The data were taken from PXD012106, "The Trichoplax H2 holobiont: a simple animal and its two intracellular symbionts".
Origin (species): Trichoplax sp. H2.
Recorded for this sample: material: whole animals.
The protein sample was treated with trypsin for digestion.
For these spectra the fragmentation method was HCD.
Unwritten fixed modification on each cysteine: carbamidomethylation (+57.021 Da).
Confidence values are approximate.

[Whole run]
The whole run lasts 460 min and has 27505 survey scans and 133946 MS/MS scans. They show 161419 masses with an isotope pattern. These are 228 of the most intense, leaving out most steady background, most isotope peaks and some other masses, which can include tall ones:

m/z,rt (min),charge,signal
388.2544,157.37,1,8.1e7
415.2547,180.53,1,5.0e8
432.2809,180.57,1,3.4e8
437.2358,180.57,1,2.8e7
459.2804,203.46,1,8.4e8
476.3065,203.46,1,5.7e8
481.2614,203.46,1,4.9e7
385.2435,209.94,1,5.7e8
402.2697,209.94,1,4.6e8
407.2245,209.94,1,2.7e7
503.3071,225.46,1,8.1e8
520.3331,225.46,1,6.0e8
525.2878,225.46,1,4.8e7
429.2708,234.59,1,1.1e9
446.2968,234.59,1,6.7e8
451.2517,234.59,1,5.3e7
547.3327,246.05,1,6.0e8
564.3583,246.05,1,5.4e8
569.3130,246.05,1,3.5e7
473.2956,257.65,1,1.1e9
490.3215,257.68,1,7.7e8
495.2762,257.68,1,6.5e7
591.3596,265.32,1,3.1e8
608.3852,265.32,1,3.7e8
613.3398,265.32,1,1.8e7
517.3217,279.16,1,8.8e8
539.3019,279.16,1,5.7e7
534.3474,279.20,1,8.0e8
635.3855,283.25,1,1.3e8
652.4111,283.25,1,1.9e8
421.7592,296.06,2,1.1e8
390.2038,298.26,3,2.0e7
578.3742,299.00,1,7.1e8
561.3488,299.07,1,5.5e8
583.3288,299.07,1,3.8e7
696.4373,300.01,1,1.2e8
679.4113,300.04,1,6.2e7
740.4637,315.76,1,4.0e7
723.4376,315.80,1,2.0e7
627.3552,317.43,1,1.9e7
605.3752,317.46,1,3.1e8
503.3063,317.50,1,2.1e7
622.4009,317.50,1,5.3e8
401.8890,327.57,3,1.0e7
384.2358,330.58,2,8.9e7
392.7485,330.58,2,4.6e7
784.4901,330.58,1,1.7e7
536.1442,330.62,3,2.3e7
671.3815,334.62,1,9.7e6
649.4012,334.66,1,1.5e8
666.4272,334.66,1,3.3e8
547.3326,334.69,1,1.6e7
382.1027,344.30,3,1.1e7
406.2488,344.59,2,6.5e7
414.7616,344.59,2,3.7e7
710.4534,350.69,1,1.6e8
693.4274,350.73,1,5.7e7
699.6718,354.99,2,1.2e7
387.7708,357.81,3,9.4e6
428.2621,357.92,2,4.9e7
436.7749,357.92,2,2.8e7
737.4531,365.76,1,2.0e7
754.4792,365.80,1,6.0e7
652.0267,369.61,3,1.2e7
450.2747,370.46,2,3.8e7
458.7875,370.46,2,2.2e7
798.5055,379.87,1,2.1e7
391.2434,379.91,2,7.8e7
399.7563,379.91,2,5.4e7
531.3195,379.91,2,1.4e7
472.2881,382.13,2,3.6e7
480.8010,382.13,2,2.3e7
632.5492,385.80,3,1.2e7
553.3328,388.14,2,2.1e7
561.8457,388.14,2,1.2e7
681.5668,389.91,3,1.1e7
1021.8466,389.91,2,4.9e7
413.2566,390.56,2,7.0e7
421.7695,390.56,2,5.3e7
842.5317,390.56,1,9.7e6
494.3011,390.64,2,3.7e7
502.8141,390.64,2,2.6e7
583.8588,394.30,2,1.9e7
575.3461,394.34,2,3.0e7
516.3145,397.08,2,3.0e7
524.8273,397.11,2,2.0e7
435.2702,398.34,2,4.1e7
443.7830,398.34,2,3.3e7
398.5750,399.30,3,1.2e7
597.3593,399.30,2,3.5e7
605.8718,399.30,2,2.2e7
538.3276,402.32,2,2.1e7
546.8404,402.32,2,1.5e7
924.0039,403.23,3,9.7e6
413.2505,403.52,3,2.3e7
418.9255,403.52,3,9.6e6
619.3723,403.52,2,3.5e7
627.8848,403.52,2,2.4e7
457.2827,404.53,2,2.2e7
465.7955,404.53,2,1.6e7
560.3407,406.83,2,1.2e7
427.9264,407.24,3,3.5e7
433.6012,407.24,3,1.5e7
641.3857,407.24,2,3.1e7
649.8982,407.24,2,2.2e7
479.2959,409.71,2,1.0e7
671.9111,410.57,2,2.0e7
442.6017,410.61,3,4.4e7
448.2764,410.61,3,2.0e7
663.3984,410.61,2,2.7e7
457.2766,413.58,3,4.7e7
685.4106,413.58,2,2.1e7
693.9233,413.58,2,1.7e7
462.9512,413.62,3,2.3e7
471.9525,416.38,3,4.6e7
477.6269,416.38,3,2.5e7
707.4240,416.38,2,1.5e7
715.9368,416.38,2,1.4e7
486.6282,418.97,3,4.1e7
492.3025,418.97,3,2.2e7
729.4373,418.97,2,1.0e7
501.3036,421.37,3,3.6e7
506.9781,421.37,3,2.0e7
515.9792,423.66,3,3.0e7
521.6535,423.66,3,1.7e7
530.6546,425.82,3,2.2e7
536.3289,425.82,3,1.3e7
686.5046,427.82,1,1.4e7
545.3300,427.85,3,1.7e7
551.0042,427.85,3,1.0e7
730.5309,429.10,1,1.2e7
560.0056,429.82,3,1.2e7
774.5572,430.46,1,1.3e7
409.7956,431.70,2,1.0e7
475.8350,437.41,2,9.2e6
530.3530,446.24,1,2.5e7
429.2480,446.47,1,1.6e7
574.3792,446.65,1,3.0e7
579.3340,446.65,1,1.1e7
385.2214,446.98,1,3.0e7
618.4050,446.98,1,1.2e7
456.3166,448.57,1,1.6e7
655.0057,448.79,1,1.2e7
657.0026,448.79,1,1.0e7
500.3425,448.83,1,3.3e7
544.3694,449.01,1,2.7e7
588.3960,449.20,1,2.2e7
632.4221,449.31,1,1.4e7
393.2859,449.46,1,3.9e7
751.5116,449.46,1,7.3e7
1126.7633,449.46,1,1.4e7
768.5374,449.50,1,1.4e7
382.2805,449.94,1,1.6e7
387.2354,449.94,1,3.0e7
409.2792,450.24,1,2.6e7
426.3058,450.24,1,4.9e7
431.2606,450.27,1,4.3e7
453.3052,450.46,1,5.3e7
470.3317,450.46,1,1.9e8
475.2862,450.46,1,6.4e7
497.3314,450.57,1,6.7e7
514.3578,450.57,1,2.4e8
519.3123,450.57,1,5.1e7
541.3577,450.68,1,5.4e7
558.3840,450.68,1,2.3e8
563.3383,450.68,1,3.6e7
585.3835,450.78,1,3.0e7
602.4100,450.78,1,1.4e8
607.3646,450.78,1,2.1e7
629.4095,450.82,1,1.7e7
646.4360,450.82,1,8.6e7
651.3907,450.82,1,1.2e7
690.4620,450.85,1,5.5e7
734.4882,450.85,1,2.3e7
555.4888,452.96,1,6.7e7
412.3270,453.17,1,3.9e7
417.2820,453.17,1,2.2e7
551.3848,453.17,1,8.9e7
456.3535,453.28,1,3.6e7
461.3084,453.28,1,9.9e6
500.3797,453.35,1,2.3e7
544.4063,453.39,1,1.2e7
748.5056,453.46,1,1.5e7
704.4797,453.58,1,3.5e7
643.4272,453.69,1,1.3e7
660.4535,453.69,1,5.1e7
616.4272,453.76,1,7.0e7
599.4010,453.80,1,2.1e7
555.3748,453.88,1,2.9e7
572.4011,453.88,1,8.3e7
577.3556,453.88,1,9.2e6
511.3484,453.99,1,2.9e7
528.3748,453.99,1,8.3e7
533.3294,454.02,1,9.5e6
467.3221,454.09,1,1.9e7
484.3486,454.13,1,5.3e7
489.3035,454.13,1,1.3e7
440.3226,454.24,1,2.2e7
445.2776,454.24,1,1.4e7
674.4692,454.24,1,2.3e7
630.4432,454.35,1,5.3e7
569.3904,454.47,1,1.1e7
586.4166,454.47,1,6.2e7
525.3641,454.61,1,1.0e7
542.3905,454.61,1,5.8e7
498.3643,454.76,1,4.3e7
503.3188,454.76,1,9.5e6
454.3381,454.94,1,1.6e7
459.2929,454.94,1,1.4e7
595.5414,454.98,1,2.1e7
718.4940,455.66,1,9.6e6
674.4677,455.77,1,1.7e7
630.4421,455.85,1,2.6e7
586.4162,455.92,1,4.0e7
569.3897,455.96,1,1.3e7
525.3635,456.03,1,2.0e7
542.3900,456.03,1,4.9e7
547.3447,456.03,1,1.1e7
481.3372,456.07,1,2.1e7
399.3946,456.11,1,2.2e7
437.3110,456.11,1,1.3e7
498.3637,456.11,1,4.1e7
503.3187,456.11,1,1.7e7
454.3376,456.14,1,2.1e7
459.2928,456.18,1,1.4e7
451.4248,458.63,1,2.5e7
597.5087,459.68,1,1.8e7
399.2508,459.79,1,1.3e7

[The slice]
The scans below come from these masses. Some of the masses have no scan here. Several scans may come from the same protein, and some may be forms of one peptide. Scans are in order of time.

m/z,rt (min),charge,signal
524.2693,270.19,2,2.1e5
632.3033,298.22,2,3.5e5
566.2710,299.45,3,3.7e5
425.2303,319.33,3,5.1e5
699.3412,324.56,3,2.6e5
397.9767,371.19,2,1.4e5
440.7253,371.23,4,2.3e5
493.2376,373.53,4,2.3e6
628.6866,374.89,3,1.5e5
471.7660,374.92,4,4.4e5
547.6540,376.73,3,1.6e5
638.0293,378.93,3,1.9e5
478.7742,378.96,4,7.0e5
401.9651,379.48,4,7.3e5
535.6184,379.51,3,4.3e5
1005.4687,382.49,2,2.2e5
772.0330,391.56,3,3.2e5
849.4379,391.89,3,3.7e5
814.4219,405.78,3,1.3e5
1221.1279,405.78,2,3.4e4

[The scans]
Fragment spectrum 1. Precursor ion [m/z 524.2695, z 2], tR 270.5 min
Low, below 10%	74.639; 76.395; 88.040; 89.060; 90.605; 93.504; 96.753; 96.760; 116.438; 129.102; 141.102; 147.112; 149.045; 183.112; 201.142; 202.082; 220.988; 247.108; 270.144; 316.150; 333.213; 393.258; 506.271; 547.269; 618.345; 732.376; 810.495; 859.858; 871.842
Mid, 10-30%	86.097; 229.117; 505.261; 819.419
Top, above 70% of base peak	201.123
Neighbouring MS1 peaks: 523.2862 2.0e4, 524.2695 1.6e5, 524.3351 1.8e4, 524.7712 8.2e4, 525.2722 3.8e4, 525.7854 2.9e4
Peaks accounted for:
147.112,y1 +K
333.213,y3 +SV
505.261,y5 +GD
618.345,y6 +I
819.419,y8 +SN
229.117,b2 +DL
316.150,b3 +S
129.102,y1-H2O
88.040,a1
201.123,a2
202.082,int(SN)
86.097,L/I immonium
Likeliest peptide: DLSNIGDSVK, probability 99%

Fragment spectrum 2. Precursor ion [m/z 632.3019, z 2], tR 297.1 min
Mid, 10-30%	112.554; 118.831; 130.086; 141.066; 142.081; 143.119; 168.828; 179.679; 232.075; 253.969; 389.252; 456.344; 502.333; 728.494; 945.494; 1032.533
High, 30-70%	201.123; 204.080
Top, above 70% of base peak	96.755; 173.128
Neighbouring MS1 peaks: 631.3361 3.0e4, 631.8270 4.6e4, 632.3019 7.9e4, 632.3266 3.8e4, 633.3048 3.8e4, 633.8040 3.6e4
Peaks accounted for:
389.252,y3 +TIR
502.333,y4 +I
945.494,y8
1032.533,y9 +S
232.075,b2 +CA
204.080,a2
Likeliest peptide: CASNDDVITIR, probability 90%

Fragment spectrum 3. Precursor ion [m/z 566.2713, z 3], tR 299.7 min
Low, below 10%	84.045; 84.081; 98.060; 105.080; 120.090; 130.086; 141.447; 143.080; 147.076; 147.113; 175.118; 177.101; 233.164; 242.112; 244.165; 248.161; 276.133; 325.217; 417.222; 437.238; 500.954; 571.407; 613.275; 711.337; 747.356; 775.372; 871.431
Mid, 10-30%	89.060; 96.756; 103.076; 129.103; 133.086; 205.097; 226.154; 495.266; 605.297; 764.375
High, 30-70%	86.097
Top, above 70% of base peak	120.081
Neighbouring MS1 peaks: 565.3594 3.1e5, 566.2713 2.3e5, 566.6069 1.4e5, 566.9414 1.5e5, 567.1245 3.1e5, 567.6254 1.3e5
Peaks accounted for:
147.113,y1 +K
248.161,y2 +T
764.375,y8
495.266,y10^2 +PK
711.337,y14^2
775.372,y16^2 +GA
205.097,b2 +FG
276.133,b3 +A
129.103,y1-H2O
130.086,y1-NH3
747.356,y8-NH3
177.101,a2
226.154,int(PK)
242.112,int(GPS)
84.045,E-H2O immonium
84.081,K-NH3 immonium
120.081,F immonium
Likeliest peptide: FGASTEDPKGPSSSTTK, probability 90%

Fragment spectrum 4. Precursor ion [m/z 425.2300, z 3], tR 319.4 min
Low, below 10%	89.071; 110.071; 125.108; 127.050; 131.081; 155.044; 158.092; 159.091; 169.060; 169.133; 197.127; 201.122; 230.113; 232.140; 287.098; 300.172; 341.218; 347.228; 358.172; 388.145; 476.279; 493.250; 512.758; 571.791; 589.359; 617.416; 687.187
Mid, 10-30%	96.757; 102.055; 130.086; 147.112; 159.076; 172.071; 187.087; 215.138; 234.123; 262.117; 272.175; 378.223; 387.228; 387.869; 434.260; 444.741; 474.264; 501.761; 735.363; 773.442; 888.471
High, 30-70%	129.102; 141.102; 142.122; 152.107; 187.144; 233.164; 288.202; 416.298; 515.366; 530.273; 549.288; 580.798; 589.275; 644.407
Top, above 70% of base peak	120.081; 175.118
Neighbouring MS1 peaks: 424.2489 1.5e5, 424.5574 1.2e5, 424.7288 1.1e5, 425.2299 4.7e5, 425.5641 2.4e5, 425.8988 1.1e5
Peaks accounted for:
175.118,y1 +R
288.202,y2 +L
416.298,y3 +K
515.366,y4 +V
644.407,y5 +E
773.442,y6 +E
387.228,y6^2
888.471,y7 +D
444.741,y7^2
501.761,y8^2 +N
530.273,y9^2 +G
580.798,y10^2 +T
215.138,b2 +LT
158.092,y1-NH3
378.223,y6-H2O^2
493.250,y8-NH3^2
571.791,y10-H2O^2
197.127,b2-H2O
187.144,a2
287.098,int(GND)
388.145,int(TGND)
102.055,E immonium
Likeliest peptide: LTGNDEEVKLR, probability 80%; alternatively LTGNDEEVKIR, probability 20%

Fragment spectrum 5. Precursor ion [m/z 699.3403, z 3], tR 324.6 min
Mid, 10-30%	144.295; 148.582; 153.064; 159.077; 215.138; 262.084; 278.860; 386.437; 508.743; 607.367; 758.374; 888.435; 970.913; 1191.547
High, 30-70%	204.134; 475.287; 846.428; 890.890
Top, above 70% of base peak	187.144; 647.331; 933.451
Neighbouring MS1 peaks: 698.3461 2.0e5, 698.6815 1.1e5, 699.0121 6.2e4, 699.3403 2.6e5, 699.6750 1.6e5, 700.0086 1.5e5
Peaks accounted for:
204.134,y2 +GK
475.287,y5 +TGI
647.331,y7 +GD
846.428,y9 +AQ
933.451,y10 +S
215.138,b2 +IT
508.743,b9^2
758.374,y8-NH3
1191.547,y12-NH3
187.144,a2
159.077,int(SA)
262.084,int(TC)
Likeliest peptide: ITCNKDGVQFSAQGDTGIGK, probability 90%

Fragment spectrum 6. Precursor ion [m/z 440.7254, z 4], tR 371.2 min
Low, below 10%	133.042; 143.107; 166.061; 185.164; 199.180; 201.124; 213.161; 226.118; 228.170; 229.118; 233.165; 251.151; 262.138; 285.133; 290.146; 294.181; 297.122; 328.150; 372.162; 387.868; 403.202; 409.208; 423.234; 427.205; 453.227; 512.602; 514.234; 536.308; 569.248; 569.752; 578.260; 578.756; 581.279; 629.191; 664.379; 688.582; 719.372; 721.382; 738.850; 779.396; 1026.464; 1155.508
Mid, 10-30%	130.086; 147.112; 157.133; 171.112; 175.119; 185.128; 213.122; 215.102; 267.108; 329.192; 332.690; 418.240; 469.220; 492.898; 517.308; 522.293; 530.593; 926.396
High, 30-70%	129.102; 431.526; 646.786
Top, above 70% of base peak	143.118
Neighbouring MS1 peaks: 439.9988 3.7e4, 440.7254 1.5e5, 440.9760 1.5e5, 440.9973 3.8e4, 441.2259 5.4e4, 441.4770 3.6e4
Peaks accounted for:
175.119,y1 +R
290.146,y2 +D
418.240,y3 +K
517.308,y4 +V
664.379,y5 +F
332.690,y5^2
779.396,y6 +D
1026.464,y8 +SC
1155.508,y9 +E
578.260,y9^2
646.786,y10^2 +H
431.526,y10^3
469.220,y11^3 +I
738.850,y12^2 +A
492.898,y12^3
530.593,y13^3 +L
171.112,b2 +AV
569.248,y9-H2O^2
569.752,y9-NH3^2
294.181,b6-H2O^2
143.118,a2
157.133,int(LA-CO)
185.128,int(LA)
185.164,int(VL-CO)
213.161,int(VL)
228.170,int(VK)
251.151,int(IH)
267.108,int(HE)
133.042,C(cam) immonium
Likeliest peptide: AVLAIHESCDFVKDR, probability 99%

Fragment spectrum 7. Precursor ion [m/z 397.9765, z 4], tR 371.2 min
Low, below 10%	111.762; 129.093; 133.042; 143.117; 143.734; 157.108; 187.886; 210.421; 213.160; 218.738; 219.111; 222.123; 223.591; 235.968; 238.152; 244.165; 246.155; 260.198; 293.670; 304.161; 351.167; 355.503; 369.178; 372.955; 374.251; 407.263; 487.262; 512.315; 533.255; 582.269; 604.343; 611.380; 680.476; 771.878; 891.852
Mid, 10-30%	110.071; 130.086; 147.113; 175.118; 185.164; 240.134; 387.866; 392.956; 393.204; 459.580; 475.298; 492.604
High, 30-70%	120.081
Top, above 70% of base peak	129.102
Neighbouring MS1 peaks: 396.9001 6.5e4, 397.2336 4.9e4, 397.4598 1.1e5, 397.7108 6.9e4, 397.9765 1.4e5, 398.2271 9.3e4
Peaks accounted for:
175.118,y1 +R
246.155,y2 +A
374.251,y3 +K
475.298,y4 +T
238.152,y4^2
604.343,y5 +E
459.580,y11^3
492.604,y12^3 +V
213.160,b2 +IV
157.108,y1-H2O
293.670,y5-H2O^2
185.164,a2
512.315,int(LRLE)
133.042,C(cam) immonium
Likeliest peptide: IVLRLECTETKAR, probability 95%

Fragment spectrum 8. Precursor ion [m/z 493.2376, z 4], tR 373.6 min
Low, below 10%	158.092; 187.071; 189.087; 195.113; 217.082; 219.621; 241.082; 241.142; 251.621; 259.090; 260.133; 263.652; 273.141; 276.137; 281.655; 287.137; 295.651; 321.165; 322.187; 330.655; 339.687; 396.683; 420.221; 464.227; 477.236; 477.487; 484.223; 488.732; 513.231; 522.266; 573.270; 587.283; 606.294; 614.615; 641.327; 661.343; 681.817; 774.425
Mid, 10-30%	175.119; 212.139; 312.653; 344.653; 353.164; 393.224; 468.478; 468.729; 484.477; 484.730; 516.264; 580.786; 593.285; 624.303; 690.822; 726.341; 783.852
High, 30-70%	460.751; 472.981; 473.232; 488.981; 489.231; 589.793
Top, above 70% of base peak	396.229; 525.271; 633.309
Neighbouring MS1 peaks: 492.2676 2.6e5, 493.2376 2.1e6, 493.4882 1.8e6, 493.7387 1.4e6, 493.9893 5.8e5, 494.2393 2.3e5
Peaks accounted for: nothing assigned
Likeliest peptide: no peptide assigned

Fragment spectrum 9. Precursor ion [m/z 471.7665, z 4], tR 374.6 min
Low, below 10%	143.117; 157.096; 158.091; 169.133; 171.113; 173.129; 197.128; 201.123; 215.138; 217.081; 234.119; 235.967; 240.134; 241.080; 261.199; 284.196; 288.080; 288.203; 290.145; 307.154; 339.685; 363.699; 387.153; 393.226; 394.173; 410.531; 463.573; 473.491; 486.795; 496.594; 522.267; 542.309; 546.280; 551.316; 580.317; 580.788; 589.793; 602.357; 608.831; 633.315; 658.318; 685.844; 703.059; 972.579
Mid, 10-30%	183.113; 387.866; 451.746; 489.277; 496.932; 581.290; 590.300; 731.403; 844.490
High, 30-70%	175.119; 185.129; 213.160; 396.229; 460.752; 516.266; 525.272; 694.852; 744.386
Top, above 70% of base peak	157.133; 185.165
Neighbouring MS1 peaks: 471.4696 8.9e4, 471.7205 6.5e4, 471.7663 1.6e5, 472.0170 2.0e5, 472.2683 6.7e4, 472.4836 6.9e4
Peaks accounted for:
175.119,y1 +R
290.145,y2 +D
489.277,y4 +AK
602.357,y5 +L
731.403,y6 +E
844.490,y7 +I
972.579,y8 +K
486.795,y8^2
551.316,y9^2 +E
608.831,y10^2 +D
694.852,y12^2 +GD
463.573,y12^3
744.386,y13^2 +V
496.594,y13^3
213.160,b2 +VI
284.196,b3 +A
158.091,y1-NH3
542.309,y9-H2O^2
685.844,y12-H2O^2
185.165,a2
157.096,int(VG)
157.133,int(IA-CO)
185.129,int(IA)
288.080,int(GDD)
387.153,int(VGDD)
Likeliest peptide: VIAIVGDDEKIELAKDR, probability 99%

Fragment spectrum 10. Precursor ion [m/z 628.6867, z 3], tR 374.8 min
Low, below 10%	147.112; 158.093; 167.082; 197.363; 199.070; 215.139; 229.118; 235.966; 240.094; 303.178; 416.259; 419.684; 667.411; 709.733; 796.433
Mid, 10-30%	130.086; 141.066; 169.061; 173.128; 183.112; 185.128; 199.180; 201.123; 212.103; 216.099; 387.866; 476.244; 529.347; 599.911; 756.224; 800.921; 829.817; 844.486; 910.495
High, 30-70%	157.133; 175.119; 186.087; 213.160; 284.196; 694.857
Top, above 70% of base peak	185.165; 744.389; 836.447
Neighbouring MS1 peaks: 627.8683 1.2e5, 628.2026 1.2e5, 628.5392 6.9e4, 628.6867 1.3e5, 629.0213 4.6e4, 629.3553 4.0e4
Same neutral mass as scan 9, at another charge and at about the same time. Shared peaks include scan 9's b2, b3, y1, y7, y12^2 and y13^2.
Peaks accounted for:
175.119,y1 +R
844.486,y7
694.857,y12^2
744.389,y13^2 +V
836.447,y15^2 +AI
213.160,b2 +VI
284.196,b3 +A
158.093,y1-NH3
185.165,a2
157.133,int(IA-CO)
185.128,int(IA)
Likeliest peptide: VIAIVGDDEKIELAKDR, probability 90%

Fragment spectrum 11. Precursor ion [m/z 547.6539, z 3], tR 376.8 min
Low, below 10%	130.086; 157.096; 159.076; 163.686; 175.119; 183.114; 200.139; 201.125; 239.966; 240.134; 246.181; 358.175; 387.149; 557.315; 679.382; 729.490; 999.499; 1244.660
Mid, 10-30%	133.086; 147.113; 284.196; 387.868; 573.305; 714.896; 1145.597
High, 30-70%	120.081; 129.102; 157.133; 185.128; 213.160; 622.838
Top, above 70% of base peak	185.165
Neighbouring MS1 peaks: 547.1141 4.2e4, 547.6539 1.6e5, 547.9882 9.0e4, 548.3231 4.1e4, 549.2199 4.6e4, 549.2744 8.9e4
Peaks accounted for:
147.113,y1 +K
246.181,y2 +V
729.490,y6
1145.597,y10
573.305,y10^2
1244.660,y11 +V
622.838,y11^2
679.382,y12^2 +I
714.896,y13^2 +A
213.160,b2 +VI
284.196,b3 +A
129.102,y1-H2O
130.086,y1-NH3
185.165,a2
157.096,int(VG)
157.133,int(IA-CO)
185.128,int(IA)
387.149,int(VGDD)
Likeliest peptide: VIAIVGDDEKIELVK, probability 99%

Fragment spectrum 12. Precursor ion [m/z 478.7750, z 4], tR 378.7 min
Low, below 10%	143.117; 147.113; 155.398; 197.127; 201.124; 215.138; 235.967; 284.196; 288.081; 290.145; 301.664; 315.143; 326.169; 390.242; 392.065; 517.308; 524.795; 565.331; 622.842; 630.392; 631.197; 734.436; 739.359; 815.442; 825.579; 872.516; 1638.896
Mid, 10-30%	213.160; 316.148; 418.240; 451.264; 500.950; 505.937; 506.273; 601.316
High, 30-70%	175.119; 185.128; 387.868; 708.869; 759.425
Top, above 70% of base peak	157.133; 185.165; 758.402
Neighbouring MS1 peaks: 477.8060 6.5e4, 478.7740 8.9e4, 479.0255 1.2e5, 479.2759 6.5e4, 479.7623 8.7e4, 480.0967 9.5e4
Compared with scan 11, this peptide measures about 271.13 Da heavier. Recurring here: scan 11's b2 and b3. Shifted by that mass, divided by the ion's charge: that scan's y1 to 418.240 (y3 here), y2 to 517.308 (y4 here), y10^2 to 708.869 (y12^2 here), y11^2 to 758.402 (y13^2 here).
Peaks accounted for:
175.119,y1 +R
290.145,y2 +D
418.240,y3 +K
517.308,y4 +V
630.392,y5 +L
872.516,y7 +IE
565.331,y9^2 +EK
622.842,y10^2 +D
708.869,y12^2 +GD
758.402,y13^2 +V
505.937,y13^3
213.160,b2 +VI
284.196,b3 +A
185.165,a2
157.133,int(IA-CO)
185.128,int(IA)
288.081,int(GDD)
506.273,y13^3 isotope
Likeliest peptide: VIAIVGDDEKIELVKDR, probability 99%

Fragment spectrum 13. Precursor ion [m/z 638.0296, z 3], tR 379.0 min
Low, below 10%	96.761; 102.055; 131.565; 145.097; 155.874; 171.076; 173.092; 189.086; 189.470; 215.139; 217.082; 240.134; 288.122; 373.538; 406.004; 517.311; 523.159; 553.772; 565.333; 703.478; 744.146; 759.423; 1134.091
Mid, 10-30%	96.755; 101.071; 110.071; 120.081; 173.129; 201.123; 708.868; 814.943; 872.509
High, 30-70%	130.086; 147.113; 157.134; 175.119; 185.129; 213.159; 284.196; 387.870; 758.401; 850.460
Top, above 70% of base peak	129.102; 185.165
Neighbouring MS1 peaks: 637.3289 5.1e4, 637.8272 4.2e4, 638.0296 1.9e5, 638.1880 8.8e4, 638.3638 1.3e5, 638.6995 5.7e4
The same neutral mass as scan 12, at another charge and at about the same time. Shared peaks include scan 12's b2, b3, y1, y4, y7, y9^2, y12^2 and y13^2.
Peaks accounted for:
175.119,y1 +R
517.311,y4 +VKD
759.423,y6 +EL
872.509,y7 +I
565.333,y9^2 +EK
708.868,y12^2 +GDD
758.401,y13^2 +V
814.943,y14^2 +I
850.460,y15^2 +A
213.159,b2 +VI
284.196,b3 +A
185.165,a2
157.134,int(IA-CO)
185.129,int(IA)
102.055,E immonium
Likeliest peptide: VIAIVGDDEKIELVKDR, probability 99%

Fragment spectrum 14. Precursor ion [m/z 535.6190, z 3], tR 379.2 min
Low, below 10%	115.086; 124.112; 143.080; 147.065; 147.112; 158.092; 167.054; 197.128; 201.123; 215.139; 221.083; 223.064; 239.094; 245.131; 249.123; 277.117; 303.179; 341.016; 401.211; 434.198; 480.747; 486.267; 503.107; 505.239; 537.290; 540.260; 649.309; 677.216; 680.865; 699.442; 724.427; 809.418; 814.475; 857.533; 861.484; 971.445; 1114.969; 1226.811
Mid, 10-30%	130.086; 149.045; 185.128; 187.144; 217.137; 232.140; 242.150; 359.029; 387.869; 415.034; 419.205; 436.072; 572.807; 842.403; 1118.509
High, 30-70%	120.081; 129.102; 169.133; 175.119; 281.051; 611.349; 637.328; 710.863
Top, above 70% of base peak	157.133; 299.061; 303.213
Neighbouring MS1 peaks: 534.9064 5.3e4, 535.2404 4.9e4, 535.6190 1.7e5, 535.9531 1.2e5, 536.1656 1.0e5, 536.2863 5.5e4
Peaks accounted for:
175.119,y1 +R
303.213,y2 +K
480.747,y7^2
537.290,y8^2 +I
572.807,y9^2 +A
637.328,y10^2 +E
710.863,y11^2 +F
185.128,b2 +AL
158.092,y1-NH3
401.211,y3-NH3
157.133,a2
249.123,int(FE-CO)
277.117,int(FE)
120.081,F immonium
Likeliest peptide: ALFEAIEREQDKR, probability 99%

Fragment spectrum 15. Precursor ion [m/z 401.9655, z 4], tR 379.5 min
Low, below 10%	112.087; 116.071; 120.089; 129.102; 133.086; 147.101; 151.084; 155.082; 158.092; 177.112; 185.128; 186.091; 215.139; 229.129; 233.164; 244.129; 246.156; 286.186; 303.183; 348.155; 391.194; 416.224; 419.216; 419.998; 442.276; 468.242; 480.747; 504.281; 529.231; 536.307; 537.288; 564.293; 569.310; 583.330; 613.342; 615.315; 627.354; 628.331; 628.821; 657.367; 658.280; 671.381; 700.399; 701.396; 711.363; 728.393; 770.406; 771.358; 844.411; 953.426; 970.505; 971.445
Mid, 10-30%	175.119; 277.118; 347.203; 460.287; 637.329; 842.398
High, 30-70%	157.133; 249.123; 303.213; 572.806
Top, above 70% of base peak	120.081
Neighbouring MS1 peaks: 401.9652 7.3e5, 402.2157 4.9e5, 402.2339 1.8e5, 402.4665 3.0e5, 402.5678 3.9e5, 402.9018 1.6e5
Same neutral mass as scan 14, in a different charge state and at about the same time. Recurring here: that scan's b2, y1, y2, y7^2, y8^2, y9^2 and y10^2.
Peaks accounted for:
175.119,y1 +R
303.213,y2 +K
416.224,y6^2
480.747,y7^2 +E
537.288,y8^2 +I
572.806,y9^2 +A
637.329,y10^2 +E
185.128,b2 +AL
158.092,y1-NH3
286.186,y2-NH3
564.293,y9-NH3^2
627.354,b6-H2O
157.133,a2
244.129,int(DK)
249.123,int(FE-CO)
277.118,int(FE)
348.155,int(FEA)
112.087,R-NH3 immonium
120.081,F immonium
Likeliest peptide: ALFEAIEREQDKR, probability 99%

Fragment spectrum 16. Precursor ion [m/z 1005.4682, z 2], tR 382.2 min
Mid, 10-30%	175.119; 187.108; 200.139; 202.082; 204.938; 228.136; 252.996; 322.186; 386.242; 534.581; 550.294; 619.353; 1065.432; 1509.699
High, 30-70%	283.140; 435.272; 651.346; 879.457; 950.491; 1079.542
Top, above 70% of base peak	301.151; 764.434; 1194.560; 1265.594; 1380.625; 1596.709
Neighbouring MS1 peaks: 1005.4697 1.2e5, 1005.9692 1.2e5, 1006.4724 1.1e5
Peaks accounted for:
175.119,y1 +R
322.186,y2 +F
435.272,y3 +L
550.294,y4 +D
651.346,y5 +T
764.434,y6 +L
879.457,y7 +D
950.491,y8 +A
1079.542,y9 +E
1194.560,y10 +D
1265.594,y11 +A
1380.625,y12 +D
1509.699,y13 +E
1596.709,y14 +S
187.108,b2 +VS
301.151,b3 +N
283.140,b3-H2O
200.139,int(NL-CO)
202.082,int(SN)
228.136,int(NL)
Likeliest peptide: VSNLSEDADEADLTDLFR, probability 99%

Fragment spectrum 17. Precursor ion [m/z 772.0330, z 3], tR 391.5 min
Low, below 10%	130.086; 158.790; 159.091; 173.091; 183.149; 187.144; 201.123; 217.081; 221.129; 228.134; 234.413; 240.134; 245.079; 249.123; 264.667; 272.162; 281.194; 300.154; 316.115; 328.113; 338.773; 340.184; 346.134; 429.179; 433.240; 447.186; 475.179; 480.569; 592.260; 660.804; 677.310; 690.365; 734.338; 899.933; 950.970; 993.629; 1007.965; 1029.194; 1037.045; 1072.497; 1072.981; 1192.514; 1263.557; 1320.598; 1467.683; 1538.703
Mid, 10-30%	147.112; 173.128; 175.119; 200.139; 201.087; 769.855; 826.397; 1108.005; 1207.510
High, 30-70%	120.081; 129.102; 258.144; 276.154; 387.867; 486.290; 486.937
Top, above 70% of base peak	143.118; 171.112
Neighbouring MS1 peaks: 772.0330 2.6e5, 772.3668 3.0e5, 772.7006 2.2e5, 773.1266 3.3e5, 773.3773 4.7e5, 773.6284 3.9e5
Peaks accounted for:
147.112,y1 +K
276.154,y2 +E
592.260,y5 +NSD
1207.510,y10
1320.598,y11 +I
660.804,y11^2
1467.683,y12 +F
734.338,y12^2
1538.703,y13 +A
769.855,y13^2
826.397,y14^2 +L
899.933,y15^2 +F
1007.965,y17^2 +DT
1072.497,y18^2 +E
1108.005,y19^2 +A
171.112,b2 +VA
300.154,b3 +E
129.102,y1-H2O
130.086,y1-NH3
258.144,y2-H2O
143.118,a2
272.162,a3
173.091,int(AE-CO)
201.087,int(AE)
217.081,int(DT)
221.129,int(TF-CO)
249.123,int(TF)
316.115,int(AED)
433.240,int(TFLA)
120.081,F immonium
Likeliest peptide: VAEDTFLAFITNREDNSDEK, probability 99%

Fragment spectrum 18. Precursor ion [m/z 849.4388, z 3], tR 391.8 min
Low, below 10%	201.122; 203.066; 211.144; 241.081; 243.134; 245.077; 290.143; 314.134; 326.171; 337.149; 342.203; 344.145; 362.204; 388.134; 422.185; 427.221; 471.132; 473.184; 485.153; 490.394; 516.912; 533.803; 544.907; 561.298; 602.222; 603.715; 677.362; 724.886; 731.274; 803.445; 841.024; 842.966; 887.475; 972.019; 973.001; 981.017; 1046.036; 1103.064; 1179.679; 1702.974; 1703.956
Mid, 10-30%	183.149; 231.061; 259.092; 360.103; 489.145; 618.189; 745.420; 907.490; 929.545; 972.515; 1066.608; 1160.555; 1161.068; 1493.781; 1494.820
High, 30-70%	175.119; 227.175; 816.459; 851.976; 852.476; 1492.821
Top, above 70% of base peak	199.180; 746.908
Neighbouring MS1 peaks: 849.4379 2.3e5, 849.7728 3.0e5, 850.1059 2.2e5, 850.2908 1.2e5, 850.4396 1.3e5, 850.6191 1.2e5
Peaks accounted for:
175.119,y1 +R
290.143,y2 +D
561.298,y5 +TAV
745.420,y7 +AL
816.459,y8 +A
929.545,y9 +L
1066.608,y10 +H
533.803,y10^2
1179.679,y11 +L
1492.821,y14 +PSE
746.908,y14^2
803.445,y15^2 +L
1702.974,y16 +P
851.976,y16^2
981.017,y18^2 +EE
1103.064,y20^2 +DE
1160.555,y21^2 +D
227.175,b2 +II
342.203,b3 +D
842.966,y16-H2O^2
907.490,y17-H2O^2
972.019,y18-H2O^2
972.515,y18-NH3^2
199.180,a2
183.149,int(PL-CO)
203.066,int(DD-CO)
211.144,int(PL)
231.061,int(DD)
241.081,int(EE-H2O)
243.134,int(EL)
245.077,int(DE)
259.092,int(EE)
314.134,int(PSE)
344.145,int(IDD)
360.103,int(DDE)
388.134,int(EEE)
427.221,int(LPSE)
473.184,int(IDDE)
489.145,int(DDEE)
677.362,int(PSELHL)
852.476,y16^2 isotope
Likeliest peptide: IIDDEEEPLPSELHLAALTAVDR, probability 99%

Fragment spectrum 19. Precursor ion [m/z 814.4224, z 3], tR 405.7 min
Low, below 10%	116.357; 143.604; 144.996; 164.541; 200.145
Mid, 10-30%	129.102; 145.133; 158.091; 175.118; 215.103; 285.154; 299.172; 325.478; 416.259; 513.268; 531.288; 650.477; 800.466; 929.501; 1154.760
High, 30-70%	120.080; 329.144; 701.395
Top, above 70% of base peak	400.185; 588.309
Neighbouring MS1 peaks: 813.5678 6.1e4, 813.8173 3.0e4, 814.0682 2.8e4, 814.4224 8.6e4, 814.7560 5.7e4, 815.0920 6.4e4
Peaks accounted for:
175.118,y1 +R
416.259,y3 +QL
531.288,y4 +D
588.309,y5 +G
701.395,y6 +I
800.466,y7 +V
929.501,y8 +E
215.103,b2 +DV
329.144,b3 +N
400.185,b4 +A
513.268,b5 +I
158.091,y1-NH3
285.154,int(VNA)
299.172,int(NAI)
Likeliest peptide: DVNAIVNAVSDSEVVEVIGDQLR, probability 99%

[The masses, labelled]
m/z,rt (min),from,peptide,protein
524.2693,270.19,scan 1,DLSNIGDSVK,DNA sliding clamp PCNA (B3S4Q9)
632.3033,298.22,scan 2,CASNDDVITIR,DNA sliding clamp PCNA (B3S4Q9)
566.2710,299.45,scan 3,FGASTEDPKGPSSSTTK,Eukaryotic translation initiation factor 3 subunit G (B3RPB6)
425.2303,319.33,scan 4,LTGNDEEVKLR (I or L uncertain),Proline iminopeptidase (B3RT61)
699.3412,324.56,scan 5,ITCNKDGVQFSAQGDTGIGK,DNA sliding clamp PCNA (B3S4Q9)
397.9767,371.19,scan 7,IVLRLECTETKAR,Ribosomal protein L44 (B3RSR2)
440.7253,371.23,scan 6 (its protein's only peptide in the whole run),AVLAIHESCDFVKDR,Terpene cyclase/mutase family member (B3RQW9) (rests on one peptide)
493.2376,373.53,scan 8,not assigned,-
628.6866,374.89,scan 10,VIAIVGDDEKIELAKDR,a variant or close relative of Enoyl reductase (ER) domain-containing protein (B3RLZ5)
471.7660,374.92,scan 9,VIAIVGDDEKIELAKDR,a variant or close relative of Enoyl reductase (ER) domain-containing protein (B3RLZ5)
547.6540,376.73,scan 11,VIAIVGDDEKIELVK,Enoyl reductase (ER) domain-containing protein (B3RLZ5)
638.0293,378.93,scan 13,VIAIVGDDEKIELVKDR,Enoyl reductase (ER) domain-containing protein (B3RLZ5)
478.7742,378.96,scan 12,VIAIVGDDEKIELVKDR,Enoyl reductase (ER) domain-containing protein (B3RLZ5)
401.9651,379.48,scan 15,ALFEAIEREQDKR,4-hydroxyphenylpyruvate dioxygenase (B3SAN2)
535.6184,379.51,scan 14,ALFEAIEREQDKR,4-hydroxyphenylpyruvate dioxygenase (B3SAN2)
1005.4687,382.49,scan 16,VSNLSEDADEADLTDLFR,Eukaryotic translation initiation factor 3 subunit G (B3RPB6)
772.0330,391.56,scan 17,VAEDTFLAFITNREDNSDEK,Eukaryotic translation initiation factor 3 subunit G (B3RPB6)
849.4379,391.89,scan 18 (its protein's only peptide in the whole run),IIDDEEEPLPSELHLAALTAVDR,carnitine O-palmitoyltransferase (B3RV71) (rests on one peptide)
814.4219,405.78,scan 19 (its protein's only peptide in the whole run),DVNAIVNAVSDSEVVEVIGDQLR,HTH La-type RNA-binding domain-containing protein (B3RYR2) (rests on one peptide)
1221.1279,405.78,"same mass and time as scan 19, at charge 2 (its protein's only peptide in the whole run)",DVNAIVNAVSDSEVVEVIGDQLR,HTH La-type RNA-binding domain-containing protein (B3RYR2) (rests on one peptide)

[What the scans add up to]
- Scans 1, 2 and 5: 3 peptides of DNA sliding clamp PCNA (TRIADDRAFT_50695, B3S4Q9, Trichoplax adhaerens). These scans cover residues 81-91 and 150-179 of its 261 residues.
- Scans 3, 16 and 17: 3 peptides of Eukaryotic translation initiation factor 3 subunit G (TRIADDRAFT_63662, B3RPB6, Trichoplax adhaerens). These scans cover residues 112-148 and 219-236 of its 296 residues.
- Scans 9, 10, 11, 12 and 13: 3 peptides of Enoyl reductase (ER) domain-containing protein (TRIADDRAFT_52178, B3RLZ5, Trichoplax adhaerens) or of its close relatives.